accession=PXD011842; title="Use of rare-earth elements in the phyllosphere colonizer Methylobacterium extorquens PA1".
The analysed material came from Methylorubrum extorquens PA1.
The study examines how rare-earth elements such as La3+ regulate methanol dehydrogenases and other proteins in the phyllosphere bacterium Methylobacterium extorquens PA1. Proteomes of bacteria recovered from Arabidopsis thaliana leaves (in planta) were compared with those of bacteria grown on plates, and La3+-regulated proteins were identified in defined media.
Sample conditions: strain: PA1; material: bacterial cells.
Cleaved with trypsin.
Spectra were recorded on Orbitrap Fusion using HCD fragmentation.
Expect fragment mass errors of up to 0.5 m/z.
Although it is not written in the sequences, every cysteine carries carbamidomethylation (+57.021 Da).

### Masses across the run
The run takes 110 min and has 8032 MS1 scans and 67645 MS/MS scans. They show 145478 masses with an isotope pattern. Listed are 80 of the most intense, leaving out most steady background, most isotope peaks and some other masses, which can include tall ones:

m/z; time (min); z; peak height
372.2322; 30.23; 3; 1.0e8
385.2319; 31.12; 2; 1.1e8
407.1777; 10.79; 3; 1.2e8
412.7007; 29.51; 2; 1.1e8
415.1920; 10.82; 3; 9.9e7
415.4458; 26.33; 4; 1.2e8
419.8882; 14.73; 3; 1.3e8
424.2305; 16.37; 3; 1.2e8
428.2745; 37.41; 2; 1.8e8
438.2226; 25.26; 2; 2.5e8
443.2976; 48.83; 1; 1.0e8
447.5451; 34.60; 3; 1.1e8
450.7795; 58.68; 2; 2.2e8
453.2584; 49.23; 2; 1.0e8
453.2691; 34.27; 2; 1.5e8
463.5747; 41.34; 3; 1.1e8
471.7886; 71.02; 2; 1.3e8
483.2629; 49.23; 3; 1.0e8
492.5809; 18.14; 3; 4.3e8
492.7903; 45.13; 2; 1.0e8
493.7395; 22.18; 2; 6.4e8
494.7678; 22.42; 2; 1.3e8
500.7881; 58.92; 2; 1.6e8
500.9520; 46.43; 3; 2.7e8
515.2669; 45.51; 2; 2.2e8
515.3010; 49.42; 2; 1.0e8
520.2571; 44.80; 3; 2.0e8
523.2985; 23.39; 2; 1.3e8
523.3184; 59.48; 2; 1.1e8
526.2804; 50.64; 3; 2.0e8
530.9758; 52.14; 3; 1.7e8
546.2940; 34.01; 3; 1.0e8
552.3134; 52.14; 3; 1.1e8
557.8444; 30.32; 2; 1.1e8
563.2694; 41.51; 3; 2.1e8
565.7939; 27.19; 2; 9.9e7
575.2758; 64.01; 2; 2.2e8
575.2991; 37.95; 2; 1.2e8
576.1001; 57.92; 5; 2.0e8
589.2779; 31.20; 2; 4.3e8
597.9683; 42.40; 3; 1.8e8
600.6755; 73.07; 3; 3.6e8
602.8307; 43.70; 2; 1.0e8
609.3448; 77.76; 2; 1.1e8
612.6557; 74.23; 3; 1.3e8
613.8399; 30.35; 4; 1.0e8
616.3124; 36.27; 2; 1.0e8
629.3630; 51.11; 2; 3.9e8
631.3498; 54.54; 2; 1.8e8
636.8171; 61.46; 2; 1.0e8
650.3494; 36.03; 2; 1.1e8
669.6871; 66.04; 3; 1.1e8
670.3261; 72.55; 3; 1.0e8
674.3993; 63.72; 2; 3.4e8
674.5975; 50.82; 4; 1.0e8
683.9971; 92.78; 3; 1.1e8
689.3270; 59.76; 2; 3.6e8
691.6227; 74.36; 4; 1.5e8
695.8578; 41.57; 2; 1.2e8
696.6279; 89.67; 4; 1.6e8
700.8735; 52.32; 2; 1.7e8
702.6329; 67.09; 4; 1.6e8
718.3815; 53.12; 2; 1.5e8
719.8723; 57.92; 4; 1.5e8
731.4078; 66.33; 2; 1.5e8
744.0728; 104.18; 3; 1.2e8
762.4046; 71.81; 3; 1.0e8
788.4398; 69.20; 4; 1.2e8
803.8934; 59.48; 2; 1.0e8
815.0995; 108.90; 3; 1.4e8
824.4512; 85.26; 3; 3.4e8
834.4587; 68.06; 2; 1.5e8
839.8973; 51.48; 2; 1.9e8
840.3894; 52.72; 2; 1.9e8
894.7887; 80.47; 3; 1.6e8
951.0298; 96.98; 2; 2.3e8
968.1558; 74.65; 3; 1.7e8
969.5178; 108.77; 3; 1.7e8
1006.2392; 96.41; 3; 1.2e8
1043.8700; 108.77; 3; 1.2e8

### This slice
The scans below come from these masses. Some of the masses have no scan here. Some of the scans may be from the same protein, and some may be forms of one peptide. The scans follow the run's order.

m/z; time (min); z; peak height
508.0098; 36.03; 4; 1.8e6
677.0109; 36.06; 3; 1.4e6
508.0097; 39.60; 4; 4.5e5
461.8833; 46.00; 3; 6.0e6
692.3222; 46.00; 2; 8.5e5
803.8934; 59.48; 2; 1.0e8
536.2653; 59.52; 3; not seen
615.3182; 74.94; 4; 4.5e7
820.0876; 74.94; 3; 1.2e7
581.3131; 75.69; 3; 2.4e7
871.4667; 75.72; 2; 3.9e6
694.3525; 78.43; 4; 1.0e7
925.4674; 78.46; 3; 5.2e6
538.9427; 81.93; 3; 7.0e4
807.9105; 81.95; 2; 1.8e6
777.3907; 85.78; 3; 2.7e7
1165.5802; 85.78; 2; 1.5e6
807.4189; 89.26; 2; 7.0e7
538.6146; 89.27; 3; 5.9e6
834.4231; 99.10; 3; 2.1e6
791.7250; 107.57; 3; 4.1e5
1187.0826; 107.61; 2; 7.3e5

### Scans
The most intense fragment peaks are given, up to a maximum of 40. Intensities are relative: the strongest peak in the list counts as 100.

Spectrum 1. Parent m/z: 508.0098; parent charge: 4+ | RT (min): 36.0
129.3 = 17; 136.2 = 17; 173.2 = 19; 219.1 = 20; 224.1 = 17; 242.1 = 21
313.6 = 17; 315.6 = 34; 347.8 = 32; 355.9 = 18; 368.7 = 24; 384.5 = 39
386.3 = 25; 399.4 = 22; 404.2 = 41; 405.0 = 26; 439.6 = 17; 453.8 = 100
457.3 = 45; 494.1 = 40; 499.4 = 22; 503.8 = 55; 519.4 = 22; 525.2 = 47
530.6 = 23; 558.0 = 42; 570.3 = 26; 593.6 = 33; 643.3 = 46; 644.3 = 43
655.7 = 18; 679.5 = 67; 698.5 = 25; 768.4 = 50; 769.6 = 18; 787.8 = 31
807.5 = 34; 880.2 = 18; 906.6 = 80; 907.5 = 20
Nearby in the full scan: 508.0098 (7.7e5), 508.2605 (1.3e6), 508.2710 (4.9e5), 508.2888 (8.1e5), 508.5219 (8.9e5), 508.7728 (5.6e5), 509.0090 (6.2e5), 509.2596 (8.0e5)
Call: LHRSELAVPGSNPTFM[+15.9949]EK [99%]
Protein: CoA ester lyase (mclA, P71503, Methylorubrum extorquens)
Fragment annotation: 368.7 (b6^2), 404.2 (b7^2), 453.8 (b8^2 or b13^3), 503.8 (parent-H2O^4), 570.3 (y4), 593.6 (y16^3), 768.4 (y6), 769.6 (y6 13C), 807.5 (b7), 906.6 (b8), 907.5 (b8 13C)

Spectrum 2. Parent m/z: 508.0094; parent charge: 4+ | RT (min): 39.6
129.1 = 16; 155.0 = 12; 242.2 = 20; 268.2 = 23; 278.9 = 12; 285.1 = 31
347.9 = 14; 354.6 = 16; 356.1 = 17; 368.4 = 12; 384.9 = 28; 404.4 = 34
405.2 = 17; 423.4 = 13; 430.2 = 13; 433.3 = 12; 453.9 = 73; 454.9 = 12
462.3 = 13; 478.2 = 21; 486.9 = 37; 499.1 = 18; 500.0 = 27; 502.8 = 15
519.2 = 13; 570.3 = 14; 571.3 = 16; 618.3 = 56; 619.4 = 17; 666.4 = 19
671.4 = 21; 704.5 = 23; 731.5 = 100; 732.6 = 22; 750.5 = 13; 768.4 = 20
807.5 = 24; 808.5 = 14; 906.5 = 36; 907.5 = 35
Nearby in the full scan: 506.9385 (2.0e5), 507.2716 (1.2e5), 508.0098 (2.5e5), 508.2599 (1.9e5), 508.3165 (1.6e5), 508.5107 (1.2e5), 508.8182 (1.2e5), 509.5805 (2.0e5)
Same precursor as scan 1, but 4 min later. The peaks in common include that scan's b7, b7^2, b8, y4 and y6.
Call: LHRSELAVPGSNPTFM[+15.9949]EK [90%]
Protein: CoA ester lyase (mclA, P71503, Methylorubrum extorquens)
Fragment annotation: 129.1 (y1-H2O), 354.6 (b10^3), 384.9 (y6^2), 404.4 (b7^2), 423.4 (y3), 453.9 (b8^2 or b13^3), 570.3 (y4), 671.4 (y5), 750.5 (y6-H2O), 768.4 (y6), 807.5 (b7), 808.5 (b7 13C), 906.5 (b8)

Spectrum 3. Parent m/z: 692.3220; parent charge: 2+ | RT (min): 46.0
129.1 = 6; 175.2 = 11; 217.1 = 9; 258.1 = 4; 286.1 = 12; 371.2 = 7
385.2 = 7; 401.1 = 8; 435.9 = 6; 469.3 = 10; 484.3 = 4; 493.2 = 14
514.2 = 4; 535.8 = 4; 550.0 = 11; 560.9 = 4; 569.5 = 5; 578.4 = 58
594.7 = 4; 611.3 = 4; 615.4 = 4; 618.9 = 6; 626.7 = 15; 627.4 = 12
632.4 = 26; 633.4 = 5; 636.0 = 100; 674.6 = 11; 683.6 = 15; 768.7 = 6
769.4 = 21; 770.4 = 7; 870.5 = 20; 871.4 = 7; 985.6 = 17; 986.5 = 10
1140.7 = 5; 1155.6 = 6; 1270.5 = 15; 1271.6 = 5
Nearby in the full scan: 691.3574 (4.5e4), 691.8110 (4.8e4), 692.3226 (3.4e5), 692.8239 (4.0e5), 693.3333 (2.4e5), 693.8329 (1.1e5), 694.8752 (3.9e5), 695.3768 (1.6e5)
Call: IN[+0.9840]GLDTHYMYR [99%]
Protein: CoA ester lyase (mclA, P71503, Methylorubrum extorquens)
Fragment annotation: 175.2 (y1), 258.1 (a3), 286.1 (b3), 371.2 (a4), 385.2 (y5^2), 435.9 (y6^2), 469.3 (y3), 484.3 (y7-H2O^2), 493.2 (y7^2), 514.2 (b5), 550.0 (y8^2), 569.5 (y9-H2O^2), 578.4 (y9^2), 615.4 (b6), 632.4 (y4), 633.4 (y4 13C), 636.0 (y10^2), 683.6 (parent-H2O^2), 769.4 (y5), 770.4 (y5 13C), 870.5 (y6), 871.4 (y6 13C), 985.6 (y7), 986.5 (y7 13C), 1155.6 (y9), 1270.5 (y10), 1271.6 (y10 13C)

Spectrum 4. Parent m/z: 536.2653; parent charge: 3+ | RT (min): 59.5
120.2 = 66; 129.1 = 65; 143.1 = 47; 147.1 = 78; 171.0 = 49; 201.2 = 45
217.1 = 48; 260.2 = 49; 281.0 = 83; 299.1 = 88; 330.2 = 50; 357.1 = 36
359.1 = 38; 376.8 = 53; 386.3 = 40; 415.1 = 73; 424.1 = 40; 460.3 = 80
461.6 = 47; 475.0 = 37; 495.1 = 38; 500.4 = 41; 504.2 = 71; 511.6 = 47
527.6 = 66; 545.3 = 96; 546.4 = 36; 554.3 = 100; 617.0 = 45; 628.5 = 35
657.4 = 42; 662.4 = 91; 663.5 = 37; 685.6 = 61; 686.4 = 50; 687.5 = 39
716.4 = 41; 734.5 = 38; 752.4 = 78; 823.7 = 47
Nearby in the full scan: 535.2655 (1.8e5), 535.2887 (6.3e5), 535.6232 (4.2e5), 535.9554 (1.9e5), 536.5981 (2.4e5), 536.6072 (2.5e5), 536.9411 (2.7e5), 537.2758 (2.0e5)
Call: SELAVPGSNPTFMEK [90%]
Protein: CoA ester lyase (mclA, P71503, Methylorubrum extorquens)
Fragment annotation: 120.2 (immonium F), 129.1 (y1-H2O), 147.1 (y1), 217.1 (b2), 330.2 (b3), 500.4 (b5), 527.6 (b11^2), 554.3 (y4), 752.4 (y6)

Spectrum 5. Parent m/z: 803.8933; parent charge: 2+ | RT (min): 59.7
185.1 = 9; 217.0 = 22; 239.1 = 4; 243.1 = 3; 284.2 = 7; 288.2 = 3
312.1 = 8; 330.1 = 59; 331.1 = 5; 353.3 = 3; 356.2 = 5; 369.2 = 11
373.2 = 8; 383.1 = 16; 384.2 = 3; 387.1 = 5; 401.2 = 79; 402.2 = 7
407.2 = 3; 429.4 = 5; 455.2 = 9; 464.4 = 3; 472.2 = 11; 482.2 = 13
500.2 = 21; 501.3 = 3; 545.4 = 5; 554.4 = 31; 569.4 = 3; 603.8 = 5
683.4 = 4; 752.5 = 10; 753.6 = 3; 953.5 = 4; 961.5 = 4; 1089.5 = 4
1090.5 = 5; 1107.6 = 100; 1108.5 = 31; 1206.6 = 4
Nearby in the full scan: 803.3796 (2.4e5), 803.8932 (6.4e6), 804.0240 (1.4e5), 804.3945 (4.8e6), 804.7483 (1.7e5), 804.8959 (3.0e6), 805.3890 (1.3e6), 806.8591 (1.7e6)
The same neutral mass as scan 4, at another charge and at about the same time. Shared peaks include scan 4's b2, b3, b5 and y6.
Call: SELAVPGSNPTFMEK [99%]
Protein: CoA ester lyase (mclA, P71503, Methylorubrum extorquens)
Fragment annotation: 217.0 (b2), 312.1 (b3-H2O), 330.1 (b3), 373.2 (a4), 383.1 (b4-H2O), 384.2 (b4-H2O 13C), 401.2 (b4), 402.2 (b4 13C), 407.2 (y3), 472.2 (a5), 482.2 (b5-H2O), 500.2 (b5), 501.3 (b5 13C), 554.4 (y4 or y10^2), 569.4 (a6), 603.8 (y11^2), 752.5 (y6), 753.6 (y6 13C), 953.5 (y8), 1089.5 (y10-H2O), 1090.5 (y10-NH3), 1107.6 (y10), 1108.5 (y10 13C), 1206.6 (y11)

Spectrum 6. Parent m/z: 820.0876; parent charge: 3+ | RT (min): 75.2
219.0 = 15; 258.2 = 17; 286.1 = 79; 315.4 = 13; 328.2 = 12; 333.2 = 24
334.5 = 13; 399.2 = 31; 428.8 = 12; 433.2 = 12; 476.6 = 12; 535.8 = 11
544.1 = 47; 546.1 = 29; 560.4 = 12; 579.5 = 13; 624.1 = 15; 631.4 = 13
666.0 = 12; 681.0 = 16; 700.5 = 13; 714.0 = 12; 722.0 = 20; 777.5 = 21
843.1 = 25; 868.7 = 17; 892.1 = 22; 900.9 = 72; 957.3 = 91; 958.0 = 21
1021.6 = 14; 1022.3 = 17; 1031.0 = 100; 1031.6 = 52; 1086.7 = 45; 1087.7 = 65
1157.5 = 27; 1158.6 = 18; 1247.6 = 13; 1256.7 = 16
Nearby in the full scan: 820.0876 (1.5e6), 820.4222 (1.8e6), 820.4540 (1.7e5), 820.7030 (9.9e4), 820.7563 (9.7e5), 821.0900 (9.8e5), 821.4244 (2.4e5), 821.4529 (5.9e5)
Call: ADVIFLDLEDAVAPDDKEQARK [90%]
Protein: CoA ester lyase (mclA, P71503, Methylorubrum extorquens)
Fragment annotation: 258.2 (a3), 286.1 (b3), 399.2 (b4), 544.1 (y9^2), 546.1 (b5), 579.5 (y10^2), 631.4 (y5), 722.0 (y13^2), 777.5 (y14-H2O^2), 843.1 (y15^2), 900.9 (y16^2), 957.3 (y17^2), 1021.6 (y18-H2O^2), 1031.0 (y18^2), 1086.7 (y9), 1157.5 (y10), 1158.6 (y10 13C), 1256.7 (y11)

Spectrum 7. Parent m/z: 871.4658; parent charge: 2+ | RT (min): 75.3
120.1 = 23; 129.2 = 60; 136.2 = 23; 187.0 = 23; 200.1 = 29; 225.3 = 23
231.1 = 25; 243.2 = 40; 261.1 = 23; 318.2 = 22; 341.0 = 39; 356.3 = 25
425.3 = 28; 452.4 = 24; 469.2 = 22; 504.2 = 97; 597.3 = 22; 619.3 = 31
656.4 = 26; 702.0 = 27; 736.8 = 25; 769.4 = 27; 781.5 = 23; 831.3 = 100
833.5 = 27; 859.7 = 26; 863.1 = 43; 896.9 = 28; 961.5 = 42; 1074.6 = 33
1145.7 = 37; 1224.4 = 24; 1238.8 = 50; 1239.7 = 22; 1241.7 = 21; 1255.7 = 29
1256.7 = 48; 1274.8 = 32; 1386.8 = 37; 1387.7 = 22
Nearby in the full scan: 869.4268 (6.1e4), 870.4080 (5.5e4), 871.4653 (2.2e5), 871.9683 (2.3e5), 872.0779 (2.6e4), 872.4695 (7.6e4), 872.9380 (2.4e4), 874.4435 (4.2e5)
Call: KNIIQALNDLDWGNK [99%]
Protein: CoA ester lyase (mclA, P71503, Methylorubrum extorquens)
Fragment annotation: 129.2 (y1-H2O), 225.3 (b2-H2O), 243.2 (b2), 261.1 (y2), 318.2 (y3), 356.3 (b3), 452.4 (b4-NH3), 504.2 (y4), 597.3 (b5), 619.3 (y5), 781.5 (b7), 961.5 (y8), 1074.6 (y9), 1145.7 (y10), 1238.8 (b11), 1239.7 (b11 13C), 1255.7 (y11-H2O), 1256.7 (y11-NH3), 1386.8 (y12), 1387.7 (y12 13C)

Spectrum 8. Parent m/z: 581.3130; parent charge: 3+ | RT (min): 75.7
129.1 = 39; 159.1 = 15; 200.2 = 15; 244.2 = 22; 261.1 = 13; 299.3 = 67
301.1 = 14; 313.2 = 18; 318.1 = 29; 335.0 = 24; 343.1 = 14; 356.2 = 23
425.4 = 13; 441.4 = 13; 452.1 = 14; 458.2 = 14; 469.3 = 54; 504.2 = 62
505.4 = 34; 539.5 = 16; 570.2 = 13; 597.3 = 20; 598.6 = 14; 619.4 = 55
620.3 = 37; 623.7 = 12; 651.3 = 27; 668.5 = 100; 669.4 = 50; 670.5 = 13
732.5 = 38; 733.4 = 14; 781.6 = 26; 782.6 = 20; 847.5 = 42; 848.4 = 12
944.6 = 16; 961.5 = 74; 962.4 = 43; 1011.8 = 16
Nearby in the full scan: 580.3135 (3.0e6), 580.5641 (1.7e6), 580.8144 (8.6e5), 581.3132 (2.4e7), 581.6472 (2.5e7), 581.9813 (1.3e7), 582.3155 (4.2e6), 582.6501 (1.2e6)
The same neutral mass as scan 7, in a different charge state and at about the same time. Shared peaks include scan 7's b3, b5, b7, y2, y3, y4, y5 and y8.
Call: KNIIQALNDLDWGNK [99%]
Protein: CoA ester lyase (mclA, P71503, Methylorubrum extorquens)
Fragment annotation: 129.1 (y1-H2O), 159.1 (immonium W), 244.2 (y2-NH3), 261.1 (y2), 299.3 (b5^2), 301.1 (y3-NH3), 318.1 (y3), 335.0 (b6^2), 356.2 (b3), 441.4 (a4), 469.3 (b4), 504.2 (y4), 597.3 (b5), 619.4 (y5), 668.5 (b6), 669.4 (b6 13C), 732.5 (y6), 733.4 (y6 13C), 781.6 (b7), 847.5 (y7), 848.4 (y7 13C), 961.5 (y8), 962.4 (y8 13C)

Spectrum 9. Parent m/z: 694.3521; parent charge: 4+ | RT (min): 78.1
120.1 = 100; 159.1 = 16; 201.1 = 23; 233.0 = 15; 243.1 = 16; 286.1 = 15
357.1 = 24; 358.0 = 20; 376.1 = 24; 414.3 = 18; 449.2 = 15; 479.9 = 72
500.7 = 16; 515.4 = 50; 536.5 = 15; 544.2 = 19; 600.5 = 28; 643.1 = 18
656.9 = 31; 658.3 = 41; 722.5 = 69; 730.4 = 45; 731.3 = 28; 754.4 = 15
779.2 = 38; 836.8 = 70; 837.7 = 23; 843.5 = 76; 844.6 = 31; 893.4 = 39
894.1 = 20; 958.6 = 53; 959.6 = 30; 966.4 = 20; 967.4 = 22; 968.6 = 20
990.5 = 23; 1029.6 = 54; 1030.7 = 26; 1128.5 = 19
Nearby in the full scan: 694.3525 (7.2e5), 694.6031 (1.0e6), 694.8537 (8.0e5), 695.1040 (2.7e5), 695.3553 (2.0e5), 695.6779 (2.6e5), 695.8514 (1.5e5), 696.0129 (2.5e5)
Call: SAASKADVIFLDLEDAVAPDDKEQAR [90%]
Protein: CoA ester lyase (mclA, P71503, Methylorubrum extorquens)
Fragment annotation: 120.1 (immonium F), 159.1 (b2), 479.9 (y8^2), 515.4 (y9^2), 600.5 (y11^2), 722.5 (y13^2), 730.4 (b8), 779.2 (y14^2), 836.8 (y15^2), 843.5 (b9), 844.6 (b9 13C), 893.4 (y16^2), 958.6 (y8), 959.6 (y8 13C), 966.4 (y17^2), 990.5 (b10), 1029.6 (y9), 1030.7 (y9 13C), 1128.5 (y10)

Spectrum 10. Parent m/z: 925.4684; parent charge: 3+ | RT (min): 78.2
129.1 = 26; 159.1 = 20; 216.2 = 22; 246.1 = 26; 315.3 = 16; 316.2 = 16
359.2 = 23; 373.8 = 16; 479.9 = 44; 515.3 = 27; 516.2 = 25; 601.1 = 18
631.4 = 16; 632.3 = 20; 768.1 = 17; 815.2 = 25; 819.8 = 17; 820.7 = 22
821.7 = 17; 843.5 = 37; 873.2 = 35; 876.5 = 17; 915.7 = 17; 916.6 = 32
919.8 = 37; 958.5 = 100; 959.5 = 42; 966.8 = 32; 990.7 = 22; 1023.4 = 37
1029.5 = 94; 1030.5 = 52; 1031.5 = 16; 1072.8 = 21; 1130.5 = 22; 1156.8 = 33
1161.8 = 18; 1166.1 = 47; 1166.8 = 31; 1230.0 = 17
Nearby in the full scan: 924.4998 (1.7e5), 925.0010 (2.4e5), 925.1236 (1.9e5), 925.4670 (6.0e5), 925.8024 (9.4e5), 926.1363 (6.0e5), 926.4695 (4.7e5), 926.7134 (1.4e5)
The same neutral mass as scan 9, in a different charge state and at about the same time. Shared peaks include that scan's b2, b9, y8, y8^2, y9, y9^2 and y17^2.
Call: SAASKADVIFLDLEDAVAPDDKEQAR [99%]
Protein: CoA ester lyase (mclA, P71503, Methylorubrum extorquens)
Fragment annotation: 159.1 (b2), 246.1 (y2), 316.2 (b7^2 or y5^2), 373.8 (y6^2), 479.9 (y8^2), 515.3 (y9^2), 631.4 (y5 or b7), 843.5 (b9), 873.2 (y24^3 or b17^2), 919.8 (parent-H2O^3), 958.5 (y8), 959.5 (y8 13C), 966.8 (y17^2), 1023.4 (y18^2), 1029.5 (y9), 1030.5 (y9 13C), 1072.8 (y19^2 or b21^2), 1130.5 (y20^2), 1156.8 (y21-H2O^2), 1166.1 (y21^2), 1230.0 (y22^2)

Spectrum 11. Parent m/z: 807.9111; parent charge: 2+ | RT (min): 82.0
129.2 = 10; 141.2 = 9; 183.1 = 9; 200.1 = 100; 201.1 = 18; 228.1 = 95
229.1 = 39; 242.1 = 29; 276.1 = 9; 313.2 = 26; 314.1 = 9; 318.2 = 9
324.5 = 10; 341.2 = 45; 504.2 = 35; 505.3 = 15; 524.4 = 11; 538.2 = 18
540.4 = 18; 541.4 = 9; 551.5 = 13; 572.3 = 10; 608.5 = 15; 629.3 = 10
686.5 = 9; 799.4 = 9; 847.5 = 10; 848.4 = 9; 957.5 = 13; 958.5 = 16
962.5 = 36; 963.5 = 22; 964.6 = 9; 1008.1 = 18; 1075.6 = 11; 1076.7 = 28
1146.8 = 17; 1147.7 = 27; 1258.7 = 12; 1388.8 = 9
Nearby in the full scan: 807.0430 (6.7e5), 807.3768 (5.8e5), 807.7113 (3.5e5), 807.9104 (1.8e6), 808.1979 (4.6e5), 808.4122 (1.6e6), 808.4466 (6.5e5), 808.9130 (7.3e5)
Against scan 8, the neutral mass is about 127.11 Da lighter. Recurring here: that scan's y3, y4 and y7.
Call: NIIQALN[+0.9840]DLDWGNK [85%]; alternatively NIIQALNDLDWGN[+0.9840]K [5%]
Same sequence; the site is what is uncertain.
Protein: CoA ester lyase (mclA, P71503, Methylorubrum extorquens)
Fragment annotation, taking the likeliest candidate: 129.2 (y1-H2O), 200.1 (a2), 228.1 (b2), 313.2 (a3), 318.2 (y3), 341.2 (b3), 504.2 (y4), 505.3 (y4 13C), 538.2 (y9^2), 540.4 (b5), 847.5 (y7), 962.5 (y8), 963.5 (y8 13C), 1075.6 (y9), 1146.8 (y10)

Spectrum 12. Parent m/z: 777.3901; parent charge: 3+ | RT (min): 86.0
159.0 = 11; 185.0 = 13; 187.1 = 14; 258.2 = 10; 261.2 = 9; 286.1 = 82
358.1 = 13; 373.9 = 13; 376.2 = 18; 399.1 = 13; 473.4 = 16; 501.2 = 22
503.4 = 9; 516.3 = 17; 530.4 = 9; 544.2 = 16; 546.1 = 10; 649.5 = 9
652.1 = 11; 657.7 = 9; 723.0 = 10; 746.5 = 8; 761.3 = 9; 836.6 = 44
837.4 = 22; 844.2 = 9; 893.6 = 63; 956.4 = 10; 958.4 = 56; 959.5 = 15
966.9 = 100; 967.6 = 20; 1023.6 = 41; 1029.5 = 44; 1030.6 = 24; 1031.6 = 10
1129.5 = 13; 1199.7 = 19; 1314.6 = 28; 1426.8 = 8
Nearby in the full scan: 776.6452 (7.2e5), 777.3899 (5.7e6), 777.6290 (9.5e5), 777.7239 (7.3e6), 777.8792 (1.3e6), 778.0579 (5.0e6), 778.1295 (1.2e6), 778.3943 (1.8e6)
Relative to scan 6, this peptide measures about 128.09 Da lighter. The peaks in common include that scan's b3. Shifted by that mass, divided by the ion's charge: that scan's y5 to 503.4 (y4 here), y9 to 958.4 (y8 here), y10 to 1029.5 (y9 here), y13^2 to 657.7 (y12^2 here), y16^2 to 836.6 (y15^2 here).
Call: ADVIFLDLEDAVAPDDKEQAR [99%]
Protein: CoA ester lyase (mclA, P71503, Methylorubrum extorquens)
Fragment annotation: 159.0 (a2), 187.1 (b2), 258.2 (a3), 286.1 (b3), 373.9 (y6^2), 503.4 (y4), 657.7 (y12^2), 746.5 (y6 or a7), 836.6 (y15^2), 958.4 (y8), 959.5 (y8 13C), 966.9 (y17^2), 1029.5 (y9), 1030.6 (y9 13C), 1199.7 (y11), 1314.6 (y12)

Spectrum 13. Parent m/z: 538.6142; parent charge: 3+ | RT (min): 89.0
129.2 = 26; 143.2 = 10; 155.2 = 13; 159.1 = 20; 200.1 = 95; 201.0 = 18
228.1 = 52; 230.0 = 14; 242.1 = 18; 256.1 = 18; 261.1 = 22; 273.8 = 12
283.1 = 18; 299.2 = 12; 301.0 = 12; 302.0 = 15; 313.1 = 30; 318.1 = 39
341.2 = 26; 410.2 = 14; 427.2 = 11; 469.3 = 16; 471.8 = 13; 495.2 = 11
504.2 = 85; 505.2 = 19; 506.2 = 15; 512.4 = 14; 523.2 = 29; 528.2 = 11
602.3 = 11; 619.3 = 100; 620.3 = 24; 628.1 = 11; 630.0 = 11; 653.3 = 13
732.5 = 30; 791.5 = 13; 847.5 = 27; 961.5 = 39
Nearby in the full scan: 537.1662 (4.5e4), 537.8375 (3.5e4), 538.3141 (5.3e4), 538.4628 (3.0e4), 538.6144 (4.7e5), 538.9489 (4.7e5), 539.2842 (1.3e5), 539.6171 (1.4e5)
Against scan 11, the neutral mass is about 0.99 Da lighter. Recurring here: that scan's b2, b3, y3, y4 and y7.
Call: NIIQALNDLDWGNK [99%]
Protein: CoA ester lyase (mclA, P71503, Methylorubrum extorquens)
Fragment annotation: 129.2 (y1-H2O), 159.1 (immonium W), 200.1 (a2), 228.1 (b2), 261.1 (y2), 318.1 (y3), 341.2 (b3), 469.3 (b4), 504.2 (y4), 505.2 (y4 13C), 512.4 (a5), 523.2 (b5-NH3), 619.3 (y5), 620.3 (y5 13C), 653.3 (b6), 732.5 (y6), 847.5 (y7), 961.5 (y8)

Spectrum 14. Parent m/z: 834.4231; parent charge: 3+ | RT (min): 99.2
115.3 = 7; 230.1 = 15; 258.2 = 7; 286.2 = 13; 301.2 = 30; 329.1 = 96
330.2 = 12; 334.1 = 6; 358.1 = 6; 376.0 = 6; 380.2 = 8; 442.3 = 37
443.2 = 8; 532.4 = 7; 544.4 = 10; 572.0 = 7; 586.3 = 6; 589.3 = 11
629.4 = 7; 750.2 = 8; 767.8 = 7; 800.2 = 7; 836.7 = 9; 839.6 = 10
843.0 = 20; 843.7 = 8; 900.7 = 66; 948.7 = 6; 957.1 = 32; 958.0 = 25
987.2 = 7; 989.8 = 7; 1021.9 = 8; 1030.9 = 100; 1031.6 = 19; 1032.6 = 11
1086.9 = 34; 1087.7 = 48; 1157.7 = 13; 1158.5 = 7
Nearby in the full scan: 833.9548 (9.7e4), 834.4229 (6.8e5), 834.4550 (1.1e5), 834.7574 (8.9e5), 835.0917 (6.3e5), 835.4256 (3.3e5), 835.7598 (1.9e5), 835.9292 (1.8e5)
Against scan 6, this peptide measures about 43.01 Da heavier. The peaks in common include that scan's y10, y15^2, y16^2, y17^2 and y18^2. Shifted by that mass: scan 6's b3 to 329.1, b4 to 442.3, b5 to 589.3.
Call: [+43.0058]-ADVIFLDLEDAVAPDDKEQARK [85%]
Protein: CoA ester lyase (mclA, P71503, Methylorubrum extorquens)
Fragment annotation: 115.3 (b1), 230.1 (b2), 286.2 (y2-NH3), 301.2 (a3), 329.1 (b3), 380.2 (y6^2), 442.3 (b4), 443.2 (b4 13C), 589.3 (b5), 843.0 (y15^2), 900.7 (y16^2), 957.1 (y17^2), 989.8 (y8), 1030.9 (y18^2), 1031.6 (a9), 1086.9 (y19^2 or y9), 1157.7 (y10), 1158.5 (y10 13C)

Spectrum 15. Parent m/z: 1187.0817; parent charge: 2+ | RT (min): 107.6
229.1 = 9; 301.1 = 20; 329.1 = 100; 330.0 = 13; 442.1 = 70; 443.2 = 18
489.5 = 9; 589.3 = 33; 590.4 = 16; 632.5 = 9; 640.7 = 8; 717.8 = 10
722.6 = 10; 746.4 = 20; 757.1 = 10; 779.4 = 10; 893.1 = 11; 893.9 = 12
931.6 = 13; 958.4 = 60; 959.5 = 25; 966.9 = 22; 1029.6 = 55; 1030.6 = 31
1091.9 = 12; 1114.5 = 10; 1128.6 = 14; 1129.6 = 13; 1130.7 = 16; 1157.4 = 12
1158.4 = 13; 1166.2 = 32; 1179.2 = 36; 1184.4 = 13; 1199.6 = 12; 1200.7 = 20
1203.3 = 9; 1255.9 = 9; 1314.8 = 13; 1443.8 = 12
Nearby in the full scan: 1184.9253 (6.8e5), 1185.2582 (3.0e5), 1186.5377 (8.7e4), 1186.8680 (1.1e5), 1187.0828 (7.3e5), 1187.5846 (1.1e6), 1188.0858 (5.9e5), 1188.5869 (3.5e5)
Relative to scan 12, the neutral mass is about 43.00 Da heavier. The peaks in common include scan 12's y8, y9, y11, y12 and y17^2. Shifted by that mass: scan 12's b3 to 329.1.
Call: [+43.0058]-ADVIFLDLEDAVAPDDKEQAR [85%]
Protein: CoA ester lyase (mclA, P71503, Methylorubrum extorquens)
Fragment annotation: 229.1 (y2-NH3), 301.1 (a3), 329.1 (b3), 442.1 (b4), 443.2 (b4 13C), 589.3 (b5), 590.4 (b5 13C), 722.6 (y13^2), 746.4 (y6), 779.4 (y14^2), 893.1 (y16^2), 958.4 (y8), 959.5 (y8 13C), 966.9 (y17^2), 1029.6 (y9), 1030.6 (y9 13C), 1128.6 (y10), 1199.6 (y11), 1314.8 (y12), 1443.8 (y13)

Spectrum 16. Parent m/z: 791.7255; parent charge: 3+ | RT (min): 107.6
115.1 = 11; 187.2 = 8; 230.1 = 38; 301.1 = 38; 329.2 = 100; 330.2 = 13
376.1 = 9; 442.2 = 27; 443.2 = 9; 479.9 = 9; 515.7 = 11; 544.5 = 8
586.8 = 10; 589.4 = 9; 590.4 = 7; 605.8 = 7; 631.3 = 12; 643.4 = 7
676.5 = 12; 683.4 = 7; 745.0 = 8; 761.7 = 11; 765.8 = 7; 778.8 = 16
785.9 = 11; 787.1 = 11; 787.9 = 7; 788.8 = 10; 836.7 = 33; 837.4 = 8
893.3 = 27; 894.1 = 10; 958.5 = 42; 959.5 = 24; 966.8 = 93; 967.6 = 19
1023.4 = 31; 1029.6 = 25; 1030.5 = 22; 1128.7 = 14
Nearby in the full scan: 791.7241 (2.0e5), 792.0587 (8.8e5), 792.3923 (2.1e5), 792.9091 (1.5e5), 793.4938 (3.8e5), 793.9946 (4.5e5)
Same neutral mass as scan 15, at another charge and at about the same time. Shared peaks include scan 15's b3, b4, b5, y8, y9, y10, y16^2 and y17^2.
Call: [+43.0058]-ADVIFLDLEDAVAPDDKEQAR [85%]
Protein: CoA ester lyase (mclA, P71503, Methylorubrum extorquens)
Fragment annotation: 115.1 (b1), 230.1 (b2), 301.1 (a3), 329.2 (b3), 442.2 (b4), 443.2 (b4 13C), 479.9 (y8^2), 589.4 (b5), 631.3 (y5), 778.8 (y14^2), 785.9 (parent-H2O^3), 836.7 (y15^2), 893.3 (y16^2), 958.5 (y8), 959.5 (y8 13C), 966.8 (y17^2), 1023.4 (y18^2), 1029.6 (y9), 1128.7 (y10)

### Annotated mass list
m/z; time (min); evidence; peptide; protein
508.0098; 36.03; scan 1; LHRSELAVPGSNPTFM[+15.9949]EK; mclA
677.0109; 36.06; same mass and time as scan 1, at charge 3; LHRSELAVPGSNPTFM[+15.9949]EK; mclA
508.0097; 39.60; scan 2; LHRSELAVPGSNPTFM[+15.9949]EK; mclA
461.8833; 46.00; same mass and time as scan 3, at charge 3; IN[+0.9840]GLDTHYMYR; mclA
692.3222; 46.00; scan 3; IN[+0.9840]GLDTHYMYR; mclA
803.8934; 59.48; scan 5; SELAVPGSNPTFMEK; mclA
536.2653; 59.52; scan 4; SELAVPGSNPTFMEK; mclA
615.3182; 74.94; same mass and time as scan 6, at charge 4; ADVIFLDLEDAVAPDDKEQARK; mclA
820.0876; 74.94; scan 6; ADVIFLDLEDAVAPDDKEQARK; mclA
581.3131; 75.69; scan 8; KNIIQALNDLDWGNK; mclA
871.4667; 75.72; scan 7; KNIIQALNDLDWGNK; mclA
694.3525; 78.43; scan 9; SAASKADVIFLDLEDAVAPDDKEQAR; mclA
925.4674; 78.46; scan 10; SAASKADVIFLDLEDAVAPDDKEQAR; mclA
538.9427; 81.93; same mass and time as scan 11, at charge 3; NIIQALN[+0.9840]DLDWGNK (site uncertain); mclA
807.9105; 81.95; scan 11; NIIQALN[+0.9840]DLDWGNK (site uncertain); mclA
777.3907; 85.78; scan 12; ADVIFLDLEDAVAPDDKEQAR; mclA
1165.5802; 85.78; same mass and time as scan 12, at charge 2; ADVIFLDLEDAVAPDDKEQAR; mclA
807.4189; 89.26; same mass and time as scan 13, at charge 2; NIIQALNDLDWGNK; mclA
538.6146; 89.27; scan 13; NIIQALNDLDWGNK; mclA
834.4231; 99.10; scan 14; [+43.0058]-ADVIFLDLEDAVAPDDKEQARK; mclA
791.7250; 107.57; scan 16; [+43.0058]-ADVIFLDLEDAVAPDDKEQAR; mclA
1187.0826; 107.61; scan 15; [+43.0058]-ADVIFLDLEDAVAPDDKEQAR; mclA

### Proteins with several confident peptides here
- Scans 1, 2, 3, 4, 5, 6, 7, 8, 9, 10, 11, 12, 13, 14, 15 and 16: 8 peptides of CoA ester lyase (mclA, P71503, Methylorubrum extorquens). These scans cover residues 13-71 and 77-87 of its 324 residues.